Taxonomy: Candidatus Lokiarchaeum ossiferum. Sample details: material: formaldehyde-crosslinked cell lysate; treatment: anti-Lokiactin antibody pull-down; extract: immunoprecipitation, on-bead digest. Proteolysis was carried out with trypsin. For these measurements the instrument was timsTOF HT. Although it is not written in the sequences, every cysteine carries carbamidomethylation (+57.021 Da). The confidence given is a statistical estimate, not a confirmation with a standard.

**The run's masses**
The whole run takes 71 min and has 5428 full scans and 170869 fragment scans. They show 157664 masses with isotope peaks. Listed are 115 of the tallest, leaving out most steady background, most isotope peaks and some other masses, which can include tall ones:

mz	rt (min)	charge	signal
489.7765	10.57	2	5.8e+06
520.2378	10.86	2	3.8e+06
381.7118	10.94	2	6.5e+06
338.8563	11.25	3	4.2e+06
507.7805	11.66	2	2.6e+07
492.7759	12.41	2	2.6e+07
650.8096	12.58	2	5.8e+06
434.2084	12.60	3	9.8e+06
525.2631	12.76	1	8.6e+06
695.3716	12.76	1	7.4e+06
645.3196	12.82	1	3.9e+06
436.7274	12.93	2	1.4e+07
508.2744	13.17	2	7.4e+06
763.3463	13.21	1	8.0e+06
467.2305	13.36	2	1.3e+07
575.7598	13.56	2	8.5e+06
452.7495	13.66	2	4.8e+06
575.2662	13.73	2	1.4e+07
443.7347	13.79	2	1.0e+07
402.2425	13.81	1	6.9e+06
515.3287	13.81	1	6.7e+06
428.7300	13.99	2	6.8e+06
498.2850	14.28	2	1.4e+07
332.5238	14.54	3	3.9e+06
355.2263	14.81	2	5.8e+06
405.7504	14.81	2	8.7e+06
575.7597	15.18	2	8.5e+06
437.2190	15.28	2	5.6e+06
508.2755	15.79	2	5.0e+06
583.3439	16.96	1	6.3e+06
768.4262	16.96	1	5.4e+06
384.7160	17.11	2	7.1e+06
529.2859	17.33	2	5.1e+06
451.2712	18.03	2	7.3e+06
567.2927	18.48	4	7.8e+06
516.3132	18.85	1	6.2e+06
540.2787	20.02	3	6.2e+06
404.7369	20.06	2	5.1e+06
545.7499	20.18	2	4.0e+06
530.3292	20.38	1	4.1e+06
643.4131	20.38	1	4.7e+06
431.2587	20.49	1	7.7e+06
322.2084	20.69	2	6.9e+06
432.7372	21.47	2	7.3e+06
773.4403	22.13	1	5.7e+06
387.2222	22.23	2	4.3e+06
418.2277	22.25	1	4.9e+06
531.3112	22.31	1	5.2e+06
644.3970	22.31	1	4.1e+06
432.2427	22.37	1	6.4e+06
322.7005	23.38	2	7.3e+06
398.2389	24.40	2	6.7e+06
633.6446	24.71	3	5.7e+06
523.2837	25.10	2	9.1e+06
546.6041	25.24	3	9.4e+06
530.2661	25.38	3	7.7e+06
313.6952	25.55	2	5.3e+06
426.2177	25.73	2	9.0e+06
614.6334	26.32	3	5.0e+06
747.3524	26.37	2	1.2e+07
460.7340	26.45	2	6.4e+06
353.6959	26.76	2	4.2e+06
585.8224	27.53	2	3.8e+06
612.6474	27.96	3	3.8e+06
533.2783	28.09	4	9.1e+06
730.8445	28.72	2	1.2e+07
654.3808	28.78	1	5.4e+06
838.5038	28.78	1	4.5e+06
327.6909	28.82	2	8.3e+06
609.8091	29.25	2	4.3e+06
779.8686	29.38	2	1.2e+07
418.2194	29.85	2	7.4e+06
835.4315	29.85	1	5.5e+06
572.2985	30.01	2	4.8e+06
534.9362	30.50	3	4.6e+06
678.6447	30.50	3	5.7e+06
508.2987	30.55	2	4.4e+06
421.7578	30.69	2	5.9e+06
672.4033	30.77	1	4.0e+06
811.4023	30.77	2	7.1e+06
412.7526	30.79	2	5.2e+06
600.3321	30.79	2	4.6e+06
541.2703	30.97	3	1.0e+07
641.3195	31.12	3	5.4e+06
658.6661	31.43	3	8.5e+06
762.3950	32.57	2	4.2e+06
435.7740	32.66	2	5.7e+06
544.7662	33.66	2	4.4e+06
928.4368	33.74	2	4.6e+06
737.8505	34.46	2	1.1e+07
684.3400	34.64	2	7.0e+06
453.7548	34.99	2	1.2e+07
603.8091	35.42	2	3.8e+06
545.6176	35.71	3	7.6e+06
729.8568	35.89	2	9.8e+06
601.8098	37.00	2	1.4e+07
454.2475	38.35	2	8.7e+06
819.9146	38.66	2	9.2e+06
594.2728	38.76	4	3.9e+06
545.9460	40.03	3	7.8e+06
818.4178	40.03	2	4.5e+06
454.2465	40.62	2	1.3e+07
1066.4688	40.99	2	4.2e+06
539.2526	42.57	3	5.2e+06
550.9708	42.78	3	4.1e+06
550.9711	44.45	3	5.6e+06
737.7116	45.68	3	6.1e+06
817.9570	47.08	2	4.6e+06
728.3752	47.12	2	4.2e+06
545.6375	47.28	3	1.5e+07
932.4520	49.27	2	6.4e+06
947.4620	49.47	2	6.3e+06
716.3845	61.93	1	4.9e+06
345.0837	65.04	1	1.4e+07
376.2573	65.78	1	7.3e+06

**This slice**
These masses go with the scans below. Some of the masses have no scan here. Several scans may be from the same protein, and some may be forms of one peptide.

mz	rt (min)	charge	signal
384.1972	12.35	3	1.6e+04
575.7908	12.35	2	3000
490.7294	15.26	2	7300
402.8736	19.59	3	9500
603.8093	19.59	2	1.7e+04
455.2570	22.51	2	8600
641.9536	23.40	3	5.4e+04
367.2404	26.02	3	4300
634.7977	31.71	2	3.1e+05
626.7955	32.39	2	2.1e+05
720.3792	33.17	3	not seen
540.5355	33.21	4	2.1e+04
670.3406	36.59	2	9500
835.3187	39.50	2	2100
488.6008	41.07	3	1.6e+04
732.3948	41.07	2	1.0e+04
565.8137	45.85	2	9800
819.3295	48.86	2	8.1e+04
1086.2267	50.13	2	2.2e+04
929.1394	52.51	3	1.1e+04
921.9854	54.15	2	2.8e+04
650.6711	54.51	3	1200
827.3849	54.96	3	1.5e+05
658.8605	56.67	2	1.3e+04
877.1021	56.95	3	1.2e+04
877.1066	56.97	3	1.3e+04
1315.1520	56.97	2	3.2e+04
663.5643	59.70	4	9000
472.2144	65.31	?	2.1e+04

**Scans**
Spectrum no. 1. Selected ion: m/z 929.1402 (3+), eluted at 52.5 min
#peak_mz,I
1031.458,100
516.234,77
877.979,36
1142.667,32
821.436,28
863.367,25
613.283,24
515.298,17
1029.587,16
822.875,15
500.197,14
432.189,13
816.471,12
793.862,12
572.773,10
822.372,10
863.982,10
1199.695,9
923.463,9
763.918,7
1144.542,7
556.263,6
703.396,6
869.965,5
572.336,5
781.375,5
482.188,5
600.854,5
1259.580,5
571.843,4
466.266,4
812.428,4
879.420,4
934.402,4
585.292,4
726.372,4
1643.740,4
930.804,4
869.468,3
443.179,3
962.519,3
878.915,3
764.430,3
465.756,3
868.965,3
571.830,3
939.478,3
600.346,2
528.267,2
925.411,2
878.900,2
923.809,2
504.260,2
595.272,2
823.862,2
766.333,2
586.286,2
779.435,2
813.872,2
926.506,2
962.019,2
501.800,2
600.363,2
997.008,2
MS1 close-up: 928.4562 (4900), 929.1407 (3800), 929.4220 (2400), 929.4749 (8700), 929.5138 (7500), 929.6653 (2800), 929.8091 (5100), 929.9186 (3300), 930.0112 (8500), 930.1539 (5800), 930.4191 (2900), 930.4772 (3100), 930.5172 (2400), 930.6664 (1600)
Peak annotations:
m/z 1031.458: y10
m/z 516.234: y10++
m/z 877.979: b16++
m/z 1142.667: b10
m/z 821.436: b15++
m/z 863.367: y8
m/z 515.298: b9++
m/z 1029.587: b9
m/z 822.875: y16++ isotope
m/z 432.189: y8++
m/z 816.471: b7
m/z 793.862: y15++
m/z 572.773: y11++
m/z 822.372: y16++
m/z 1199.695: b11
m/z 923.463: precursor-NH3+++
m/z 763.918: b14++
m/z 1144.542: y11
m/z 556.263: int(PETDI)
m/z 703.396: b6
m/z 869.965: b16-NH3++ isotope
m/z 1259.580: y12
m/z 571.843: b10++
m/z 812.428: b15-H2O++
m/z 879.420: y17++ isotope
m/z 934.402: y9
m/z 1643.740: y16
m/z 869.468: b16-NH3++
m/z 443.179: int(PETD)
m/z 962.519: b18++ isotope
m/z 878.915: y17++
m/z 465.756: b8++
m/z 868.965: b16-H2O++
m/z 600.346: b11++
m/z 504.260: y5
m/z 813.872: y16-NH3++
m/z 926.506: b17++
m/z 962.019: b18++
Best match: RFTANIINVIGPETDIPAPDM[Oxidation]NTGGR
Probability correct: 90%
Protein: Glutamate dehydrogenase (NEF87_004432, A0ABY6HZ48)

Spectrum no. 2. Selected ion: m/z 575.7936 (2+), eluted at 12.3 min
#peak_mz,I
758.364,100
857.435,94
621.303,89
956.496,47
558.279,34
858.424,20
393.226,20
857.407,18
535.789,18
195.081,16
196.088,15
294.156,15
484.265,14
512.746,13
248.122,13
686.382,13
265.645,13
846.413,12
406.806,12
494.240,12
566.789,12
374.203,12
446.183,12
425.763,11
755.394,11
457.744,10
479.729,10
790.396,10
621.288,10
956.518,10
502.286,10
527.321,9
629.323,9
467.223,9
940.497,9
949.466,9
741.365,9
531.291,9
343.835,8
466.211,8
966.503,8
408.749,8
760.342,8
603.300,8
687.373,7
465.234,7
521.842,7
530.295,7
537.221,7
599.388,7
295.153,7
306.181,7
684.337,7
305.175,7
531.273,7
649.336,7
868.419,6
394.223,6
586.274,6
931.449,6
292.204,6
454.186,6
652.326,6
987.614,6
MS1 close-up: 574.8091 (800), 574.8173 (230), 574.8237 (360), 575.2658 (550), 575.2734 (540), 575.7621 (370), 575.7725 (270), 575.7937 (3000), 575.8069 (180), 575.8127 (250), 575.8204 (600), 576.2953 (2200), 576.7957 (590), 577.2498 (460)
Peak annotations:
m/z 758.364: y7
m/z 857.435: y8
m/z 621.303: y6
m/z 956.496: y9
m/z 393.226: b4
m/z 294.156: b3
m/z 686.382: b7
m/z 265.645: b5++
m/z 846.413: b8
m/z 566.789: precursor-H2O++
m/z 603.300: y6-H2O
m/z 454.186: int(HGVC)
Best match: GHVVHGVCTGK
Probability correct: 99%
Protein: Glutamate dehydrogenase (NEF87_004432, A0ABY6HZ48)

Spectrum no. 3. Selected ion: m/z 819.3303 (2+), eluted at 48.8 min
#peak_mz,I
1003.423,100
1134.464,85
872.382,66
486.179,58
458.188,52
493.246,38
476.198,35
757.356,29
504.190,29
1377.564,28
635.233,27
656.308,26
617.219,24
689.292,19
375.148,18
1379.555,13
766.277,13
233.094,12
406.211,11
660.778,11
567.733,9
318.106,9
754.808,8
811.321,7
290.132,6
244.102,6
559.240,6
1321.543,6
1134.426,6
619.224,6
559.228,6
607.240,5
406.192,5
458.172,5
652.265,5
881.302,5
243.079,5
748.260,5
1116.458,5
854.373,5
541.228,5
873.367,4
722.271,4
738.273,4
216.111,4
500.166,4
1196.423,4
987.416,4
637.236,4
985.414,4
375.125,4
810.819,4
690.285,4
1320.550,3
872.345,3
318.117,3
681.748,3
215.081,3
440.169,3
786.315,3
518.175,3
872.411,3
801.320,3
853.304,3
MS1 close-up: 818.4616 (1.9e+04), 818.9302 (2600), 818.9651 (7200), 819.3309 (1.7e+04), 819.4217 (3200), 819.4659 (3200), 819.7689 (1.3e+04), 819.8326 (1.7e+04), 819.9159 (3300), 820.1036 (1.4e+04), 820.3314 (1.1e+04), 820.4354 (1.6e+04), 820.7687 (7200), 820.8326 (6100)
Peak annotations:
m/z 1003.423: y8
m/z 1134.464: y9
m/z 872.382: y7
m/z 486.179: b4-H2O
m/z 493.246: y4
m/z 476.198: a4
m/z 757.356: y6
m/z 504.190: b4
m/z 1377.564: y11
m/z 635.233: b5
m/z 656.308: y5
m/z 617.219: b5-H2O
m/z 689.292: y11++
m/z 375.148: int(MGW)
m/z 766.277: b6
m/z 233.094: a2
m/z 406.211: y3
m/z 660.778: y10++
m/z 567.733: y9++
m/z 754.808: y12++
m/z 811.321: precursor-NH3++ isotope
m/z 559.228: y9-NH3++
m/z 607.240: a5
m/z 652.265: y10-NH3++
m/z 881.302: b7
m/z 243.079: b2-H2O
m/z 748.260: b6-H2O
m/z 1116.458: y9-H2O
m/z 854.373: y7-H2O
m/z 985.414: y8-H2O
m/z 810.819: precursor-NH3++
m/z 1320.550: y10
m/z 318.117: b3
m/z 853.304: a7
Best match: EMGWMMDTYSMQK
Probability correct: 99%
Protein: Glutamate dehydrogenase (NEF87_004432, A0ABY6HZ48)

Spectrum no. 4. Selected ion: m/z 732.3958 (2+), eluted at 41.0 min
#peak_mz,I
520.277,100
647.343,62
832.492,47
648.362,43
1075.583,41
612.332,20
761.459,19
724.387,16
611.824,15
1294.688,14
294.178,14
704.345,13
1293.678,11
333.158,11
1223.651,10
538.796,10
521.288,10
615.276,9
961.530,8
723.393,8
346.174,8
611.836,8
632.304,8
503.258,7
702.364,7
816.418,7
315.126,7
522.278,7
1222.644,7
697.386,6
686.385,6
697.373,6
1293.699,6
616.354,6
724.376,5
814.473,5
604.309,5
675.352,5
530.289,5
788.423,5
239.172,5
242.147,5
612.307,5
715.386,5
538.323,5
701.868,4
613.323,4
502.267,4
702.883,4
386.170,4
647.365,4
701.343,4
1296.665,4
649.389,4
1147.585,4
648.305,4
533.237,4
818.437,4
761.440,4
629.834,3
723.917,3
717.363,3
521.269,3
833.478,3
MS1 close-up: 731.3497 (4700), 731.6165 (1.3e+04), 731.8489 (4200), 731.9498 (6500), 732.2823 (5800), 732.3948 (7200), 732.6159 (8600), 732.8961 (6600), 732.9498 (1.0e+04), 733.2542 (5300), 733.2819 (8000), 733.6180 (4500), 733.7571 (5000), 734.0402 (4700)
Peak annotations:
m/z 520.277: y4
m/z 647.343: y11++
m/z 832.492: y7
m/z 648.362: y5
m/z 1075.583: y9
m/z 761.459: y6
m/z 611.824: y10++
m/z 1294.688: y11 isotope
m/z 294.178: y2
m/z 1293.678: y11
m/z 521.288: b10++
m/z 615.276: b6-NH3
m/z 961.530: y8
m/z 723.393: precursor-H2O++
m/z 632.304: b6
m/z 503.258: b5
m/z 816.418: b8
m/z 315.126: int(NEA)
m/z 1222.644: y10
m/z 814.473: y7-H2O
m/z 604.309: a6
m/z 788.423: a8
m/z 242.147: b3
m/z 502.267: y4-H2O
Best match: AVAFNEALKPEFK
Probability correct: 99%
Protein: Serine hydroxymethyltransferase (glyA, A0ABY6HW69)

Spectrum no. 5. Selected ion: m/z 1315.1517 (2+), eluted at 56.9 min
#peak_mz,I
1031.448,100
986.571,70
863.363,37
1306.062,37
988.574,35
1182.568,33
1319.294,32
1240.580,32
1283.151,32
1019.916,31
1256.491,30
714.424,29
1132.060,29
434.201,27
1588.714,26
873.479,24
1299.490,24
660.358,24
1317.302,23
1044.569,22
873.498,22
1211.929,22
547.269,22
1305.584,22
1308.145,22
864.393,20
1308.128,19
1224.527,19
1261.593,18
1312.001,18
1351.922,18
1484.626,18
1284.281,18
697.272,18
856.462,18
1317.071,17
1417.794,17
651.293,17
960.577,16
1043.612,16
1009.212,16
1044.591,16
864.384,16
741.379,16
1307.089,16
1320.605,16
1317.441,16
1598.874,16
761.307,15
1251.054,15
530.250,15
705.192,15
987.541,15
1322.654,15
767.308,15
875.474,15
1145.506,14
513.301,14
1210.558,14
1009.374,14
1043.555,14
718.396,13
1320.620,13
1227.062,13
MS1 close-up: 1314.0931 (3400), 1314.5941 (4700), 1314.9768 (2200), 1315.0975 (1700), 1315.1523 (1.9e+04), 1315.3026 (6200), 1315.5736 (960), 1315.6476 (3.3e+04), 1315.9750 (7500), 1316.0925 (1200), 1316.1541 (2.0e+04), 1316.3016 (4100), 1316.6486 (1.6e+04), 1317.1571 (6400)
Compared with scan 1, this peptide measures about 156.11 Da lighter. Recurring here: that scan's y8 and y10. Shifted by that mass: that scan's b9 to 873.479 (b8 here), b10 to 986.571 (b9 here).
Peak annotations:
m/z 1031.448: y10
m/z 986.571: b9
m/z 863.363: y8
m/z 1182.568: y23-NH3++
m/z 1283.151: precursor-CH4SO++
m/z 434.201: b4
m/z 873.479: b8
m/z 856.462: b8-NH3
m/z 651.293: y6
m/z 1598.874: b15
Best match: FTANIINVIGPETDIPAPDM[Oxidation]NTGGR
Probability correct: 90%
Protein: Glutamate dehydrogenase (NEF87_004432, A0ABY6HZ48)

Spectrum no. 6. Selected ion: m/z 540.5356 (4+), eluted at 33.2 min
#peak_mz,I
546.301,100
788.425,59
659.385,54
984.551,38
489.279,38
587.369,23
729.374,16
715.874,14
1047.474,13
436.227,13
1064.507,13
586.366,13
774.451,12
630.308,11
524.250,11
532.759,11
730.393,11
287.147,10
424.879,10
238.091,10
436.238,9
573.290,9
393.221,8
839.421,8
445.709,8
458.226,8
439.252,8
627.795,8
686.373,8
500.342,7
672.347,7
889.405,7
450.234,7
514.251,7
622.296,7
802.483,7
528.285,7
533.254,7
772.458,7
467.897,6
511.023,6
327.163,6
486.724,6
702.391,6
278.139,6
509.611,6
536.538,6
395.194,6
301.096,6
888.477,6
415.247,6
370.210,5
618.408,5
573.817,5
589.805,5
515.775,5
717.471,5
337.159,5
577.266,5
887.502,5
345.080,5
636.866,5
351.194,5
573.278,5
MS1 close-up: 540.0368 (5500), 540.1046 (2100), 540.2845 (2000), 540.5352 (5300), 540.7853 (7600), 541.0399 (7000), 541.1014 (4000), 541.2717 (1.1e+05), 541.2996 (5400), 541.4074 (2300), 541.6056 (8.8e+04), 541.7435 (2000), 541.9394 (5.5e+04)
Peak annotations:
m/z 546.301: y6
m/z 788.425: y8
m/z 659.385: y7
m/z 984.551: y10
m/z 489.279: y5
m/z 729.374: b7
m/z 715.874: y14++
m/z 1047.474: b10
m/z 436.227: b4
m/z 630.308: b6
m/z 524.250: b10++
m/z 287.147: b5++
m/z 424.879: b12+++
m/z 238.091: b2
m/z 573.290: b5
m/z 393.221: int(VVHG)
m/z 439.252: int(PVEI)
m/z 889.405: b8
m/z 528.285: y6-H2O
m/z 486.724: b9-H2O++
m/z 278.139: b5-H2O++
m/z 337.159: b3
m/z 887.502: y9
Best match: [Carbamyl]-GHVVHGVCTGKPVEIGGSLGR
Probability correct: 85%
Protein: Glutamate dehydrogenase (NEF87_004432, A0ABY6HZ48)

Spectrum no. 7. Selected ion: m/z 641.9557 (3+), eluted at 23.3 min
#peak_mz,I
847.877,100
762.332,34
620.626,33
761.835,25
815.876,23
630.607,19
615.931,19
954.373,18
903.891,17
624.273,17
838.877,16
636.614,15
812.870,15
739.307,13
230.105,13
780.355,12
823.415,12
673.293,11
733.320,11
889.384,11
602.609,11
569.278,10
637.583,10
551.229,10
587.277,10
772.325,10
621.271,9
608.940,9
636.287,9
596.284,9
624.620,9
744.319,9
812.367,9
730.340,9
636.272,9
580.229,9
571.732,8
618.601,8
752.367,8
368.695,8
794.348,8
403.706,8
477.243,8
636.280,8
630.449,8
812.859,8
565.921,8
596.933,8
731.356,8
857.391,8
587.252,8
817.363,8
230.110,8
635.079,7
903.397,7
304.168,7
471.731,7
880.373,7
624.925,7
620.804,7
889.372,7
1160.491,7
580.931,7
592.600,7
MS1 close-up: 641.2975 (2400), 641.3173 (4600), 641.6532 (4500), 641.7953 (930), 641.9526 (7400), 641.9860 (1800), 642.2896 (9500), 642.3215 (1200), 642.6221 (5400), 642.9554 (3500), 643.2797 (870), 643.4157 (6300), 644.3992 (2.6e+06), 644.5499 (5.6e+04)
Peak annotations:
m/z 847.877: y15++
m/z 762.332: y13++ isotope
m/z 761.835: y13++
m/z 815.876: y15-CH4SO++
m/z 954.373: y7
m/z 838.877: y15-H2O++
m/z 812.870: y14++ isotope
m/z 780.355: y14-CH4SO++
m/z 823.415: b9
m/z 733.320: y12++
m/z 551.229: y8++
m/z 772.325: b14++
m/z 596.284: b6
m/z 812.367: y14++
m/z 636.272: b7-NH3
m/z 752.367: b8
m/z 794.348: y6
m/z 636.280: y10++
m/z 230.110: b2
m/z 903.397: y16-NH3++
m/z 880.373: b16-H2O++
m/z 889.372: b16++
Best match: TQATGHGVAFCM[Oxidation]HEYAK
Probability correct: 99%
Protein: Glutamate dehydrogenase (NEF87_004432, A0ABY6HZ48)

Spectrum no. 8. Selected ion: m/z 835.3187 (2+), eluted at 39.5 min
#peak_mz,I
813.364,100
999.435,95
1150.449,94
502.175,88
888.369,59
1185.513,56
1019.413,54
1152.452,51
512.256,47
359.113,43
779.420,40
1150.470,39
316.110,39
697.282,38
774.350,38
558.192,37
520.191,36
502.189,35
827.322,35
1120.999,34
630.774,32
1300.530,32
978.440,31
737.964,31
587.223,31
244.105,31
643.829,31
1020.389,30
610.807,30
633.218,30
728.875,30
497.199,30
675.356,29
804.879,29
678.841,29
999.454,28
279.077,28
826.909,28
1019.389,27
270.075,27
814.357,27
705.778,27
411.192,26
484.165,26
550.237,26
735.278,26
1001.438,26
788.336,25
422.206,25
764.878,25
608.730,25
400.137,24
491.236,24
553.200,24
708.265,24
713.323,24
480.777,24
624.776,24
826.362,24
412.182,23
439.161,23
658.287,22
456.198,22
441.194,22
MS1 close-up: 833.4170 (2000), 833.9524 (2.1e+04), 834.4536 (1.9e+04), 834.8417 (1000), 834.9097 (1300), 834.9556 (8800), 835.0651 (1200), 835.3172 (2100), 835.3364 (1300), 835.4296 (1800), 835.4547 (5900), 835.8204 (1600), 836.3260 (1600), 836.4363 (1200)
Peak annotations:
m/z 1150.449: y9
m/z 502.175: b4-H2O
m/z 888.369: y7
m/z 1019.413: y8
m/z 697.282: y11++
m/z 520.191: b4
m/z 587.223: b5-CH4SO
m/z 633.218: b5-H2O
m/z 422.206: y3
m/z 491.236: y4-H2O
Best match: EM[Oxidation]GWMMDTYSM[Oxidation]QK
Probability correct: 30%
Alternative assignments: EMGW[Oxidation]MMDTYSM[Oxidation]QK [10%]
Protein: Glutamate dehydrogenase (NEF87_004432, A0ABY6HZ48), if the peptide is right

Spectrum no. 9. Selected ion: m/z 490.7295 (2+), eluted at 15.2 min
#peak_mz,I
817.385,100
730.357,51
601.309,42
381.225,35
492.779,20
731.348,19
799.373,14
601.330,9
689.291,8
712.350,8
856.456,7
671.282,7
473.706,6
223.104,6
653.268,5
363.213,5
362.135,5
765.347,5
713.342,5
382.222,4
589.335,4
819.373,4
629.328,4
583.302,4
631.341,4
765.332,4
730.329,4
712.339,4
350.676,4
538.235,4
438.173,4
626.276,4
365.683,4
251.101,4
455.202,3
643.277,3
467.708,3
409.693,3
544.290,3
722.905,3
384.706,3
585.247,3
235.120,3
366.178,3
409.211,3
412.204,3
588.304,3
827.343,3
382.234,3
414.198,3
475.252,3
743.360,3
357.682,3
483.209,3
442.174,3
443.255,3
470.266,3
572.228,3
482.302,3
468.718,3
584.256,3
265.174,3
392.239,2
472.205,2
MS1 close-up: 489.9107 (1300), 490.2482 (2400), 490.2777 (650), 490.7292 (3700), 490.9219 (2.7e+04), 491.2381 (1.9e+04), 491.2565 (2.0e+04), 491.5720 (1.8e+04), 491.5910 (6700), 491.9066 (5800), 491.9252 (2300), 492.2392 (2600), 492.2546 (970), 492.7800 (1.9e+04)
Peak annotations:
m/z 817.385: y7
m/z 730.357: y6
m/z 601.309: y5
m/z 381.225: y3
m/z 799.373: y7-H2O
m/z 223.104: a2
m/z 363.213: y3-H2O
m/z 362.135: b3-H2O
m/z 712.339: y6-H2O
m/z 365.683: y6++
m/z 251.101: b2
m/z 455.202: int(GYPH)
m/z 544.290: y4
m/z 235.120: int(PH)
Best match: YSEGYPHK
Probability correct: 99%
Protein: Serine hydroxymethyltransferase (glyA, A0ABY6HW69)

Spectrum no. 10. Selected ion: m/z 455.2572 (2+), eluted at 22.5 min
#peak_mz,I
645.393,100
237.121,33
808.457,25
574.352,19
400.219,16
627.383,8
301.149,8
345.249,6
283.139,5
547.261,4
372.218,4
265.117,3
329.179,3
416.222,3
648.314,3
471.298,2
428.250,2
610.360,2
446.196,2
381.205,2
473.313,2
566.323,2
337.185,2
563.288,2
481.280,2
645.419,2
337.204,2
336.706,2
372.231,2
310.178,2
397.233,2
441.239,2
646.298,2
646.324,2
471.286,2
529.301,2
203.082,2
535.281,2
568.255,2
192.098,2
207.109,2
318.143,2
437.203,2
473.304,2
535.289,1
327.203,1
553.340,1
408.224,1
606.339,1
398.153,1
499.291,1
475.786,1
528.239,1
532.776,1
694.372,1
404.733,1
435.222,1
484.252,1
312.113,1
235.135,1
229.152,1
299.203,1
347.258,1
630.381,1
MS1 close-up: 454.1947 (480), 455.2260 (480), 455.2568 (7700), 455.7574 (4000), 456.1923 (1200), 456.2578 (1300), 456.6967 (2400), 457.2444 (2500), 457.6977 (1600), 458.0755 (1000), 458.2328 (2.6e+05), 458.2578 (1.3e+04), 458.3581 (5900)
Peak annotations:
m/z 645.393: y6
m/z 237.121: a2
m/z 808.457: y7
m/z 574.352: y5
m/z 400.219: int(ATQV)
m/z 627.383: y6-H2O
m/z 301.149: int(ATQ)
m/z 345.249: y3
m/z 283.139: int(ATQ-H2O)
m/z 547.261: b5-H2O
m/z 265.117: b2
m/z 428.250: int(TQVV)
m/z 473.313: y4
m/z 646.324: b6-H2O
m/z 318.143: b3-H2O
m/z 437.203: b4
m/z 327.203: int(QVV)
m/z 404.733: y7++
m/z 229.152: y2-NH3
Best match: TYATQVVK
Probability correct: 99%
Protein: Serine hydroxymethyltransferase (glyA, A0ABY6HW69)

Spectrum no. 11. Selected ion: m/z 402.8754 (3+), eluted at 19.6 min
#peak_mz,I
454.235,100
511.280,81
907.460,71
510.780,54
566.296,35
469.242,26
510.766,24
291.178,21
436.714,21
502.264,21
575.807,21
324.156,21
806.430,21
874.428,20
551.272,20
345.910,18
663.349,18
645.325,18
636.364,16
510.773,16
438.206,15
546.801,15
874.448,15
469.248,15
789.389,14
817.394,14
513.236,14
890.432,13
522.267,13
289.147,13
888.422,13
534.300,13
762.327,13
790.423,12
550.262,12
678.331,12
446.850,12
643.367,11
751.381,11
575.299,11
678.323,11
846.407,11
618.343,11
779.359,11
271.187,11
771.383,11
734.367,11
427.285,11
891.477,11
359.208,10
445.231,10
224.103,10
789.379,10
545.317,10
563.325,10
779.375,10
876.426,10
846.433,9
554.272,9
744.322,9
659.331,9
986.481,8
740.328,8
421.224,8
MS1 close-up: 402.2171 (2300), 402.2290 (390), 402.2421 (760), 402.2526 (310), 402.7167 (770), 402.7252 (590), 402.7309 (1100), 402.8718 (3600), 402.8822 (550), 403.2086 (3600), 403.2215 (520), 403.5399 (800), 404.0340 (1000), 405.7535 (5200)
Peak annotations:
m/z 454.235: y7++
m/z 907.460: y7
m/z 510.780: y8++
m/z 566.296: y9-H2O++
m/z 469.242: y4-H2O
m/z 502.264: y8-NH3++
m/z 806.430: y6
m/z 789.389: y6-NH3
m/z 890.432: y7-NH3
m/z 550.262: int(TYRE)
m/z 575.299: y9++
m/z 445.231: y7-H2O++
Best match: GEITYREPNK
Probability correct: 90%
Protein: Glutamyl-tRNA(Gln) amidotransferase subunit D (gatD, A0ABY6HUC2)

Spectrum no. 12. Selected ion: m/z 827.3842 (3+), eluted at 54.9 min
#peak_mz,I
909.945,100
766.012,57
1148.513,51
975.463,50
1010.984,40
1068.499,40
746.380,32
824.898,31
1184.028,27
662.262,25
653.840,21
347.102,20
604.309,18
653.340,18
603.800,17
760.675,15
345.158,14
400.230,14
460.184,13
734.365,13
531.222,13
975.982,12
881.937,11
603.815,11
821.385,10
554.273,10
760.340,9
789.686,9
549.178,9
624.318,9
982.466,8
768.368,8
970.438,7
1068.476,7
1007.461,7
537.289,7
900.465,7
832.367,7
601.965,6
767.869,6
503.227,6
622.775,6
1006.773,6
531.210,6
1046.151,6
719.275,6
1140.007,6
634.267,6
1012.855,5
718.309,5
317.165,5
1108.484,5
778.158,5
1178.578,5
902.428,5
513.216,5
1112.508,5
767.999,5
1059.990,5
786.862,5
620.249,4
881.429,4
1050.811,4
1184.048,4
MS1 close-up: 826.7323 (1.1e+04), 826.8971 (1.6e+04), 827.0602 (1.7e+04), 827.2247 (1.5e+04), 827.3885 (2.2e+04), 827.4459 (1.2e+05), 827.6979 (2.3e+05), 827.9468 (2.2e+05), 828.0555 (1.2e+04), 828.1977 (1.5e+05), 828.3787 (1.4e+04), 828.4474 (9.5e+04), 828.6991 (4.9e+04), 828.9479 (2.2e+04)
Peak annotations:
m/z 909.945: y15++
m/z 766.012: y19+++
m/z 1148.513: y19++
m/z 975.463: y16++
m/z 1010.984: y17++
m/z 1068.499: y18++
m/z 824.898: y13++
m/z 1184.028: y20++
m/z 662.262: b6
m/z 347.102: int(ACD)
m/z 345.158: b3
m/z 400.230: y3
m/z 460.184: b4
m/z 531.222: b5
m/z 821.385: precursor-H2O+++
m/z 789.686: y20+++
m/z 624.318: y5
m/z 768.368: y12++ isotope
m/z 537.289: y4
m/z 900.465: y7
m/z 832.367: b8
m/z 767.869: y12++
m/z 503.227: a5
m/z 719.275: b7
m/z 1140.007: y19-NH3++
m/z 634.267: a6
m/z 317.165: a3
m/z 513.216: b5-H2O
m/z 1059.990: y18-NH3++
m/z 881.429: y14++
Best match: IACDAMGINEDIYNYLSHPQR
Probability correct: 99%
Protein: Glutamate dehydrogenase (NEF87_004432, A0ABY6HZ48)

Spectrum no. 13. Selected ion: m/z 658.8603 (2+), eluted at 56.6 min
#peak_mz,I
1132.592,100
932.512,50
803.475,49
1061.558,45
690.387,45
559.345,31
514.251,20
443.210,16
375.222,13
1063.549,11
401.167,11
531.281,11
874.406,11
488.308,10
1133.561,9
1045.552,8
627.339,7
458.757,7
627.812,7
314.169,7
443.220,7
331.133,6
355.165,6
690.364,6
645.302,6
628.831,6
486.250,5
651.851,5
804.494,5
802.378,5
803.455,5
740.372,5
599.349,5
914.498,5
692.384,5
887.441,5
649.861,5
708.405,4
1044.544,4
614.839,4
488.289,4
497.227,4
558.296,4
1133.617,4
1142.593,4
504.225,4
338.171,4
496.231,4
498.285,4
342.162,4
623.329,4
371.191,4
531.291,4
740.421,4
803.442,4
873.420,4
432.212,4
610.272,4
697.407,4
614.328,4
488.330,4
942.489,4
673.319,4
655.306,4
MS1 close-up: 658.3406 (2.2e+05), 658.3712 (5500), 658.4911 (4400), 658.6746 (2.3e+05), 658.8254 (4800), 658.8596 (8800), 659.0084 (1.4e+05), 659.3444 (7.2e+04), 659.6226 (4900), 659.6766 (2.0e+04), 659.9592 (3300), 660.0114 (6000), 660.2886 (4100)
Peak annotations:
m/z 1132.592: y10
m/z 932.512: y8
m/z 803.475: y7
m/z 1061.558: y9
m/z 690.387: y6
m/z 559.345: y5
m/z 514.251: b5
m/z 375.222: y3
m/z 531.281: y9++
m/z 488.308: y4
m/z 627.339: b6
m/z 314.169: int(LAE)
m/z 740.372: b7-H2O
m/z 914.498: y8-H2O
m/z 649.861: precursor-H2O++
m/z 942.489: b9
Best match: ALAEELMALDIK
Probability correct: 99%
Protein: Serine hydroxymethyltransferase (glyA, A0ABY6HW69)

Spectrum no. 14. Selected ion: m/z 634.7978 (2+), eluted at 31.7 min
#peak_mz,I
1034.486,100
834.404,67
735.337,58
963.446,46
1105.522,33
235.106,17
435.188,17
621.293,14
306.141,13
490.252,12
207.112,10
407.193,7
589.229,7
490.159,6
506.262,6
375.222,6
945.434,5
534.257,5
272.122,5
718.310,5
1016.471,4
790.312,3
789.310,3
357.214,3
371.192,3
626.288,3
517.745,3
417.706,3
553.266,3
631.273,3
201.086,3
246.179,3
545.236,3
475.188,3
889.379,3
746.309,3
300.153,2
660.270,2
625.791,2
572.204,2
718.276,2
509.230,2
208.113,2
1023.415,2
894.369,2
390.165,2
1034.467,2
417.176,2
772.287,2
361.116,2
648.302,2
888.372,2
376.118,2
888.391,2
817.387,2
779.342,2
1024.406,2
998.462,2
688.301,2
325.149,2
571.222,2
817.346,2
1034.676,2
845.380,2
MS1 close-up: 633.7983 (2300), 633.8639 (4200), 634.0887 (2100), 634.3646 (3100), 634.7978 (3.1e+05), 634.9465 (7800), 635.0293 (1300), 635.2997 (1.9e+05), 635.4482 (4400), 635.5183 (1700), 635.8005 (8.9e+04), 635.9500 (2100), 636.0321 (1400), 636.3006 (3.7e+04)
Peak annotations:
m/z 1034.486: y9
m/z 834.404: y7
m/z 735.337: y6
m/z 963.446: y8
m/z 1105.522: y10
m/z 235.106: b2
m/z 435.188: b4
m/z 621.293: y5
m/z 490.252: y4
m/z 207.112: a2
m/z 407.193: a4
m/z 490.159: int(NMDE)
m/z 506.262: a5
m/z 375.222: y3
m/z 945.434: y8-H2O
m/z 534.257: b5
m/z 718.310: y6-NH3
m/z 1016.471: y9-H2O
m/z 357.214: y3-H2O
m/z 371.192: int(AAEV)
m/z 626.288: precursor-NH3++
m/z 517.745: y9++
m/z 417.706: y7++
m/z 553.266: y10++
m/z 631.273: b6-NH3
m/z 201.086: int(AE)
m/z 246.179: y2
m/z 475.188: int(MDEV)
m/z 300.153: int(AEV)
m/z 625.791: precursor-H2O++
m/z 509.230: y9-NH3++
m/z 1023.415: b9
m/z 894.369: b8
m/z 417.176: b4-H2O
m/z 361.116: int(NMD)
m/z 648.302: b6
m/z 376.118: int(MDE)
m/z 779.342: b7
Best match: YAAEVNMDEVK
Probability correct: 99%
Protein: Glutamate dehydrogenase (NEF87_004432, A0ABY6HZ48)

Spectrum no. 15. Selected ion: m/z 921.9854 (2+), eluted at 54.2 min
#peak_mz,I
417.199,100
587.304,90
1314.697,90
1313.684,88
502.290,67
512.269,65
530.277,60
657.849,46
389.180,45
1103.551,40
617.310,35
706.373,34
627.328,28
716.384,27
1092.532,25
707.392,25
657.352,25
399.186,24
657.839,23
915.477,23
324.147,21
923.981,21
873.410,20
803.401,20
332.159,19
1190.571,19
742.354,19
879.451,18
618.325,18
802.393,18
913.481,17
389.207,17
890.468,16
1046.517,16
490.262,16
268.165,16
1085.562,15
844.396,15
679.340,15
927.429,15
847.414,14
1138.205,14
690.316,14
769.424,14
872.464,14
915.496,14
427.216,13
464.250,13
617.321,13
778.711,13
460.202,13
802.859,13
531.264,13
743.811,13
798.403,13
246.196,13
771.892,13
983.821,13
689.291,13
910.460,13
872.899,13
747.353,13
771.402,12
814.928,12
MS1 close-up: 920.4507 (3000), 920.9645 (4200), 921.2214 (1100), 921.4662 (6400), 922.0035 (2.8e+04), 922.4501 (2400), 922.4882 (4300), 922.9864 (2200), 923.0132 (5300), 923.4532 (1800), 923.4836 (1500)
Peak annotations:
m/z 417.199: b4
m/z 1314.697: y12 isotope
m/z 1313.684: y12
m/z 502.290: y4
m/z 512.269: b5-H2O
m/z 530.277: b5
m/z 1103.551: y10
m/z 627.328: b6
m/z 657.352: y12++
m/z 399.186: b4-H2O
m/z 802.393: y7
m/z 913.481: precursor-NH3++
m/z 1046.517: y9
m/z 268.165: int(PLG)
m/z 1085.562: y10-H2O
m/z 915.496: y8
m/z 910.460: b9-H2O
m/z 771.402: y14++
m/z 814.928: y15++
Best match: TLSDIPLGMIDANQNIK
Probability correct: 99%
Protein: Glutamyl-tRNA(Gln) amidotransferase subunit D (gatD, A0ABY6HUC2)

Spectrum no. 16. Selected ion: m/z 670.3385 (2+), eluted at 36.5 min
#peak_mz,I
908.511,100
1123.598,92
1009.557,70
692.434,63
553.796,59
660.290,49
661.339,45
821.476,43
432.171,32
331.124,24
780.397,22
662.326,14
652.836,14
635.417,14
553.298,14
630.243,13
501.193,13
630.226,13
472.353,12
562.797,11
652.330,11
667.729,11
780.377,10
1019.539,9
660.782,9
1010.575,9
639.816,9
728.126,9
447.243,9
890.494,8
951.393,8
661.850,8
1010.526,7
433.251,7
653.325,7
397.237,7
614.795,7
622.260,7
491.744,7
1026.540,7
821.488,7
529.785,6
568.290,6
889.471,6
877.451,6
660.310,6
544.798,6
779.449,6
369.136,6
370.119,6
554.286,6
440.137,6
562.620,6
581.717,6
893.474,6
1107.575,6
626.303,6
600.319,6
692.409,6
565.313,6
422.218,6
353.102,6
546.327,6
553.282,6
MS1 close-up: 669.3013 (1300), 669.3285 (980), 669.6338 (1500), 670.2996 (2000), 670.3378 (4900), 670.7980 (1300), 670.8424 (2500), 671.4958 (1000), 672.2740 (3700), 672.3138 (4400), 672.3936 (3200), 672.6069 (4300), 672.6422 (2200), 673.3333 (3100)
Peak annotations:
m/z 908.511: y8
m/z 1123.598: y10
m/z 1009.557: y9
m/z 692.434: y6
m/z 553.796: y10-NH3++
m/z 661.339: precursor-H2O++
m/z 821.476: y7
m/z 432.171: b4
m/z 331.124: b3
m/z 635.417: y5
m/z 553.298: y10-H2O++
m/z 630.243: b6-H2O
m/z 501.193: b5-H2O
m/z 472.353: y4
m/z 890.494: y8-H2O
Best match: SENTSEGYLVIK
Probability correct: 99%
Protein: Glutamyl-tRNA(Gln) amidotransferase subunit D (gatD, A0ABY6HUC2)

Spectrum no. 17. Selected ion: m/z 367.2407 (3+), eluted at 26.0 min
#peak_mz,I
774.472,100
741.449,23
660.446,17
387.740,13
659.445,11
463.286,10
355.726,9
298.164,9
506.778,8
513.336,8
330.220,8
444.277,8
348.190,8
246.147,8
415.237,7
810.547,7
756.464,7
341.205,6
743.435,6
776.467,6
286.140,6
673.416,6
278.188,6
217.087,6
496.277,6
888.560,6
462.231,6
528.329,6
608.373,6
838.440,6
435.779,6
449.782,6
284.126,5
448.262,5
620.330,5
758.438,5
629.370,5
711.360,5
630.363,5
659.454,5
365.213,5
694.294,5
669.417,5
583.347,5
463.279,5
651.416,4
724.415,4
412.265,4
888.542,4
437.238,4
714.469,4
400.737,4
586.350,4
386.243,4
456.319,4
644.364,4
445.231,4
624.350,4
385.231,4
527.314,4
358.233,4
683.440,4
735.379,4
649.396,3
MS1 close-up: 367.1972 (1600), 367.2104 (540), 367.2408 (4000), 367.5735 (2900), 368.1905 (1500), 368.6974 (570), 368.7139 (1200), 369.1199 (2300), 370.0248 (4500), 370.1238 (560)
Peak annotations: none
Best match: unknown

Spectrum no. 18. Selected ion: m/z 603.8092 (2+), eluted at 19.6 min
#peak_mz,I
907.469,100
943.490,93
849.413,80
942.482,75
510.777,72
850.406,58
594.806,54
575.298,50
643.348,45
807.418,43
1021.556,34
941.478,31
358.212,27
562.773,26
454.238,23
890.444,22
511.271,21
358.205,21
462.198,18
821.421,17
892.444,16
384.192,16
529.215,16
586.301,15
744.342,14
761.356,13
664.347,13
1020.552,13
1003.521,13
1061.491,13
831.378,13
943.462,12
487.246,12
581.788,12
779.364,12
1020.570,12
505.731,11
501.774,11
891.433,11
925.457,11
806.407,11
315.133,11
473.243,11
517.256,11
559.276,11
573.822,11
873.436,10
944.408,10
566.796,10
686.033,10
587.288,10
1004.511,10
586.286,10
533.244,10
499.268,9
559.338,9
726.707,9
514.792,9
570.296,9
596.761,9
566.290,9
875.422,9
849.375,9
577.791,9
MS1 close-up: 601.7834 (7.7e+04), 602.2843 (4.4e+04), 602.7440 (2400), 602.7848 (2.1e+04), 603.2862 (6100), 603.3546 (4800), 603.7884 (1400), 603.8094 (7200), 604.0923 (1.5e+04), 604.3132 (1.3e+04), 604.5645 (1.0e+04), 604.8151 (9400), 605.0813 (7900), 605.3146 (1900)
Same neutral mass as scan 11, at another charge and at about the same time. Recurring here: that scan's y7, y7++, y8++ and y9++.
Peak annotations:
m/z 907.469: y7
m/z 849.413: b7
m/z 510.777: y8++
m/z 594.806: precursor-H2O++
m/z 575.298: y9++
m/z 643.348: y5
m/z 358.212: y3
m/z 454.238: y7++
m/z 890.444: y7-NH3
m/z 821.421: a7
m/z 1020.552: y8
m/z 1003.521: y8-NH3
m/z 487.246: y4
m/z 501.774: y8-H2O++
m/z 806.407: y6
m/z 566.796: y9-NH3++
m/z 566.290: y9-H2O++
Best match: GEITYREPNK
Probability correct: 99%
Protein: Glutamyl-tRNA(Gln) amidotransferase subunit D (gatD, A0ABY6HUC2)

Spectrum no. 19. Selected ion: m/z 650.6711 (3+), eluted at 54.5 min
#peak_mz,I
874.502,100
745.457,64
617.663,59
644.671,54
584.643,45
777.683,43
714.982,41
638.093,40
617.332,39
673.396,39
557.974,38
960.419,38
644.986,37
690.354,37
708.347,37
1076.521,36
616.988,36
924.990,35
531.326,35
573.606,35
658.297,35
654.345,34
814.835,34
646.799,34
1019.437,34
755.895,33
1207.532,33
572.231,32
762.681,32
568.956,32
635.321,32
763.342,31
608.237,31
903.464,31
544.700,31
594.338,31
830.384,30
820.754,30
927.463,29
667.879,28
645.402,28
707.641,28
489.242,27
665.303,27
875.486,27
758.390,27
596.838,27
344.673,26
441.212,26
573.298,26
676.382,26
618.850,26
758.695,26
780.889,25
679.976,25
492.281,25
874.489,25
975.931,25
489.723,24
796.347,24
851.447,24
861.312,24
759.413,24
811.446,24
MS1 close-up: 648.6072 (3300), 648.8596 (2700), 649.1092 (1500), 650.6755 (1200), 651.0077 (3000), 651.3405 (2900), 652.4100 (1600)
Peak annotations:
m/z 874.502: y7
m/z 745.457: y6
m/z 644.671: precursor-H2O+++
m/z 584.643: y14+++
m/z 960.419: b8-NH3
m/z 1076.521: b9
m/z 924.990: y15++
m/z 531.326: y4
m/z 830.384: b7
m/z 441.212: b4
Best match: TPNQFQNFVETLDLRK
Probability correct: 90%
Protein: Nudix hydrolase domain-containing protein (NEF87_001236, A0ABY6HN56)

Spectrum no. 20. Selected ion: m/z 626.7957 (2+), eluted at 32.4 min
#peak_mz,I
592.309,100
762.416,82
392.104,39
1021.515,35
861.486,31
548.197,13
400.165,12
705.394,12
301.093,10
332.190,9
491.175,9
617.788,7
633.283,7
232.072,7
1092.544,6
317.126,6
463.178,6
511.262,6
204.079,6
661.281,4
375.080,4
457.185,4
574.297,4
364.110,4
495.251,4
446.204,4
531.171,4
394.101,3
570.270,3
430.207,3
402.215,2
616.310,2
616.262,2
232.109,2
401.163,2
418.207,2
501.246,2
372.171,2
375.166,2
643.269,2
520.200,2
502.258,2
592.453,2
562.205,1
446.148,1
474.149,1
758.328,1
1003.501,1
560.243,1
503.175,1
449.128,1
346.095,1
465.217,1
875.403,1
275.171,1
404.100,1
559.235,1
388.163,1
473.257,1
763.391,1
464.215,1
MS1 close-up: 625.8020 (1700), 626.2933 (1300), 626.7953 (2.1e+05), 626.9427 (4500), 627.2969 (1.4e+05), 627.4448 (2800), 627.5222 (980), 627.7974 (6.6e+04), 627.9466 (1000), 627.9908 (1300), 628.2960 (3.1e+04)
Peak annotations:
m/z 592.309: y6
m/z 762.416: y8
m/z 392.104: b3
m/z 1021.515: y10
m/z 861.486: y9
m/z 548.197: b5
m/z 705.394: y7
m/z 332.190: y4
m/z 491.175: b4
m/z 617.788: precursor-H2O++
m/z 633.283: a6
m/z 232.072: b2
m/z 1092.544: y11
m/z 317.126: int(CVG)
m/z 463.178: a4
m/z 511.262: y10++
m/z 204.079: a2
m/z 661.281: b6
m/z 364.110: a3
m/z 495.251: y5
m/z 446.204: int(PYGGA)
m/z 375.166: int(PYGG)
m/z 643.269: b6-H2O
m/z 520.200: a5
m/z 758.328: b7
m/z 275.171: y3
m/z 388.163: int(ACVG)
Best match: CACVGIPYGGAK
Probability correct: 99%
Protein: Glutamate dehydrogenase (NEF87_004432, A0ABY6HZ48)

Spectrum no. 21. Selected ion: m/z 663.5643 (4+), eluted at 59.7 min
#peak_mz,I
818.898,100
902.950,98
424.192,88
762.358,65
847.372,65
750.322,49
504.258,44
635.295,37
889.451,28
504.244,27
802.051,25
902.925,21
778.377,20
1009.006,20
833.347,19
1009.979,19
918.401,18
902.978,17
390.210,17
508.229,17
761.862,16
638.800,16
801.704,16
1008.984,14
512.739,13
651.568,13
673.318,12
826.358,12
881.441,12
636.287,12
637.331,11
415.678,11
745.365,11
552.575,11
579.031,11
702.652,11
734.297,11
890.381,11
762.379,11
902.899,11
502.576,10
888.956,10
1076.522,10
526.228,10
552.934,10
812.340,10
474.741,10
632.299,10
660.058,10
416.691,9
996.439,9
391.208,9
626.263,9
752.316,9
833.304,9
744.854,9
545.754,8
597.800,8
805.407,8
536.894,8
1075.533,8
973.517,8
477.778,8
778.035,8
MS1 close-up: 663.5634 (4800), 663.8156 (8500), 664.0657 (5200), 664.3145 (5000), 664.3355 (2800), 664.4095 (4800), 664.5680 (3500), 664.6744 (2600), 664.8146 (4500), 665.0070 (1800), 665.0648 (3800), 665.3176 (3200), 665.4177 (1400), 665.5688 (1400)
Peak annotations:
m/z 424.192: y8++
m/z 847.372: y8
m/z 750.322: y7
m/z 504.258: y5
m/z 635.295: y6
m/z 833.347: y16++
m/z 918.401: y9
m/z 390.210: y4
m/z 508.229: y10++
m/z 415.678: y8-NH3++
m/z 996.439: y19++
m/z 626.263: int(PAPDMN)
Best match: FTANIINVIGPETDIPAPDMNTGGR, carrying a calcium ion in place of two protons (+37.947 Da) at an undetermined site
Probability correct: 40%
Protein: Glutamate dehydrogenase (NEF87_004432, A0ABY6HZ48), if the peptide is right

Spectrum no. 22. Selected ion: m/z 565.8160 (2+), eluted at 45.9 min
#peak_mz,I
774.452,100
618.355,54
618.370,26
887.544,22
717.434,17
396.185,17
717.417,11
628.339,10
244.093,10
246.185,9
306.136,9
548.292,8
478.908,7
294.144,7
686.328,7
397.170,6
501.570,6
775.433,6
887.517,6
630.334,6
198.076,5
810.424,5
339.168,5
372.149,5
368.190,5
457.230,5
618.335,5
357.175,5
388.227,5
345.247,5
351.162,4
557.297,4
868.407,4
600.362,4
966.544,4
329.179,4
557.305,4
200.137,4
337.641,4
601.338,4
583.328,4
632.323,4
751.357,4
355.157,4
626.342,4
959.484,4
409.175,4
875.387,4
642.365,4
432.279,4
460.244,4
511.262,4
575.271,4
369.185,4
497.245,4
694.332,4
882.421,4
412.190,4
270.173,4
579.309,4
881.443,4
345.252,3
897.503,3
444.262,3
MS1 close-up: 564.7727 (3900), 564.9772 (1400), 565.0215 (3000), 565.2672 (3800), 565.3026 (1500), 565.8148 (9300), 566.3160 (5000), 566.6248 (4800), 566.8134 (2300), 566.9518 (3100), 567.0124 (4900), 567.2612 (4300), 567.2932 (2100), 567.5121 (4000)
Peak annotations:
m/z 774.452: y7
m/z 618.355: y5
m/z 887.544: y8
m/z 717.434: y6
m/z 396.185: b4-H2O
m/z 244.093: b2
m/z 246.185: y2
m/z 397.170: b4-NH3
m/z 339.168: b3-H2O
m/z 357.175: b3
m/z 557.297: precursor-NH3++
m/z 868.407: b8-NH3
m/z 600.362: y5-H2O
m/z 329.179: a3
m/z 601.338: y5-NH3
m/z 432.279: y4
m/z 345.252: y3
Best match: ENIGVWSVVK
Probability correct: 99%
Protein: Glutamyl-tRNA(Gln) amidotransferase subunit D (gatD, A0ABY6HUC2)

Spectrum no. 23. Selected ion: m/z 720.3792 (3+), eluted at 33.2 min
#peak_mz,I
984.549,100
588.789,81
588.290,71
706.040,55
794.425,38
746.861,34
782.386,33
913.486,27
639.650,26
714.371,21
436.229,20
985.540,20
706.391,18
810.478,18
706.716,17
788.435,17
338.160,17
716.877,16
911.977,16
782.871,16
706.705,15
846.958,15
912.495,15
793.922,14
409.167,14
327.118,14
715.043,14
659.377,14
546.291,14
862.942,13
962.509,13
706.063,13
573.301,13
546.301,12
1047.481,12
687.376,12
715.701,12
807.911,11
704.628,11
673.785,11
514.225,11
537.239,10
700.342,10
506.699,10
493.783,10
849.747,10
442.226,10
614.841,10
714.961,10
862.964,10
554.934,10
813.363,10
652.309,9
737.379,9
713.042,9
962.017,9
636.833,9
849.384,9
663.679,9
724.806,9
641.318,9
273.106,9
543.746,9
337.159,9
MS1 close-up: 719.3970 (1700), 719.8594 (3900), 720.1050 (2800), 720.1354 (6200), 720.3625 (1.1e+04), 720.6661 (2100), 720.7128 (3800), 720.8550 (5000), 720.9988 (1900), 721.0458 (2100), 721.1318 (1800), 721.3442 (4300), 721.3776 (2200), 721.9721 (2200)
Peak annotations:
m/z 984.549: y10
m/z 588.789: b11++ isotope
m/z 588.290: b11++
m/z 714.371: precursor-H2O+++
m/z 436.229: b4
m/z 788.435: y8
m/z 911.977: y18++
m/z 793.922: y16++
m/z 659.377: y7
m/z 546.301: y6
m/z 1047.481: b10
m/z 337.159: b3
Best match: [Carbamyl]-GHVVHGVCTGKPVEIGGSLGR
Probability correct: 30%
Protein: Glutamate dehydrogenase (NEF87_004432, A0ABY6HZ48), if the peptide is right

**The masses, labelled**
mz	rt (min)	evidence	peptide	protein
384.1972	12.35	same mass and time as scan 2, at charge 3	GHVVHGVCTGK	Glutamate dehydrogenase (A0ABY6HZ48)
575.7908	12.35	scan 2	GHVVHGVCTGK	Glutamate dehydrogenase (A0ABY6HZ48)
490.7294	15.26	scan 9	YSEGYPHK	glyA
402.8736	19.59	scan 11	GEITYREPNK	gatD
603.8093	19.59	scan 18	GEITYREPNK	gatD
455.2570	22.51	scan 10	TYATQVVK	glyA
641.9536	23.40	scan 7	TQATGHGVAFCM[Oxidation]HEYAK	Glutamate dehydrogenase (A0ABY6HZ48)
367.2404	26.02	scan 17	not assigned	-
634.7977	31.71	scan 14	YAAEVNMDEVK	Glutamate dehydrogenase (A0ABY6HZ48)
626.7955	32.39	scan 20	CACVGIPYGGAK	Glutamate dehydrogenase (A0ABY6HZ48)
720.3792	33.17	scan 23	[Carbamyl]-GHVVHGVCTGKPVEIGGSLGR (only a guess)	Glutamate dehydrogenase (A0ABY6HZ48), if the peptide is right
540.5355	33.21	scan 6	[Carbamyl]-GHVVHGVCTGKPVEIGGSLGR	Glutamate dehydrogenase (A0ABY6HZ48)
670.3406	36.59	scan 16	SENTSEGYLVIK	gatD
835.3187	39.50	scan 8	EM[Oxidation]GWMMDTYSM[Oxidation]QK (only a guess)	Glutamate dehydrogenase (A0ABY6HZ48), if the peptide is right
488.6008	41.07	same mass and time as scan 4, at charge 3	AVAFNEALKPEFK	glyA
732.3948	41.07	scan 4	AVAFNEALKPEFK	glyA
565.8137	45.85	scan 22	ENIGVWSVVK	gatD
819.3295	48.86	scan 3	EMGWMMDTYSMQK	Glutamate dehydrogenase (A0ABY6HZ48)
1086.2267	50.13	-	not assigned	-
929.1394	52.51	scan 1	RFTANIINVIGPETDIPAPDM[Oxidation]NTGGR	Glutamate dehydrogenase (A0ABY6HZ48)
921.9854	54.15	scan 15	TLSDIPLGMIDANQNIK	gatD
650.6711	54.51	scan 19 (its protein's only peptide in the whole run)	TPNQFQNFVETLDLRK	Nudix hydrolase domain-containing protein (A0ABY6HN56) (rests on one peptide)
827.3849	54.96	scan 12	IACDAMGINEDIYNYLSHPQR	Glutamate dehydrogenase (A0ABY6HZ48)
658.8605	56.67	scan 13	ALAEELMALDIK	glyA
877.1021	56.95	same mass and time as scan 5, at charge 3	FTANIINVIGPETDIPAPDM[Oxidation]NTGGR	Glutamate dehydrogenase (A0ABY6HZ48)
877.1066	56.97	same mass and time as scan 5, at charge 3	FTANIINVIGPETDIPAPDM[Oxidation]NTGGR	Glutamate dehydrogenase (A0ABY6HZ48)
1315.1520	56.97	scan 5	FTANIINVIGPETDIPAPDM[Oxidation]NTGGR	Glutamate dehydrogenase (A0ABY6HZ48)
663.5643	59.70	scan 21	FTANIINVIGPETDIPAPDMNTGGR with a calcium ion in place of two protons (+37.947 Da) (unlocalised) (only a guess)	Glutamate dehydrogenase (A0ABY6HZ48), if the peptide is right
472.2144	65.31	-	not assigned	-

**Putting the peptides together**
- Scans 1, 2, 3, 5, 6, 7, 12, 14 and 20: 9 peptides of Glutamate dehydrogenase (NEF87_004432, A0ABY6HZ48). These scans cover residues 17-37, 75-85, 95-106 and 127-203 of its 418 residues. Scans 8, 21 and 23 may belong here too.
- Scans 4, 9, 10 and 13: 4 peptides of Serine hydroxymethyltransferase (glyA, A0ABY6HW69). These scans cover residues 54-61, 284-304 and 308-319 of its 436 residues.
- Scans 11, 15, 16, 18 and 22: 4 peptides of Glutamyl-tRNA(Gln) amidotransferase subunit D (gatD, A0ABY6HUC2). These scans cover residues 25-34, 50-61, 278-294 and 437-446 of its 475 residues.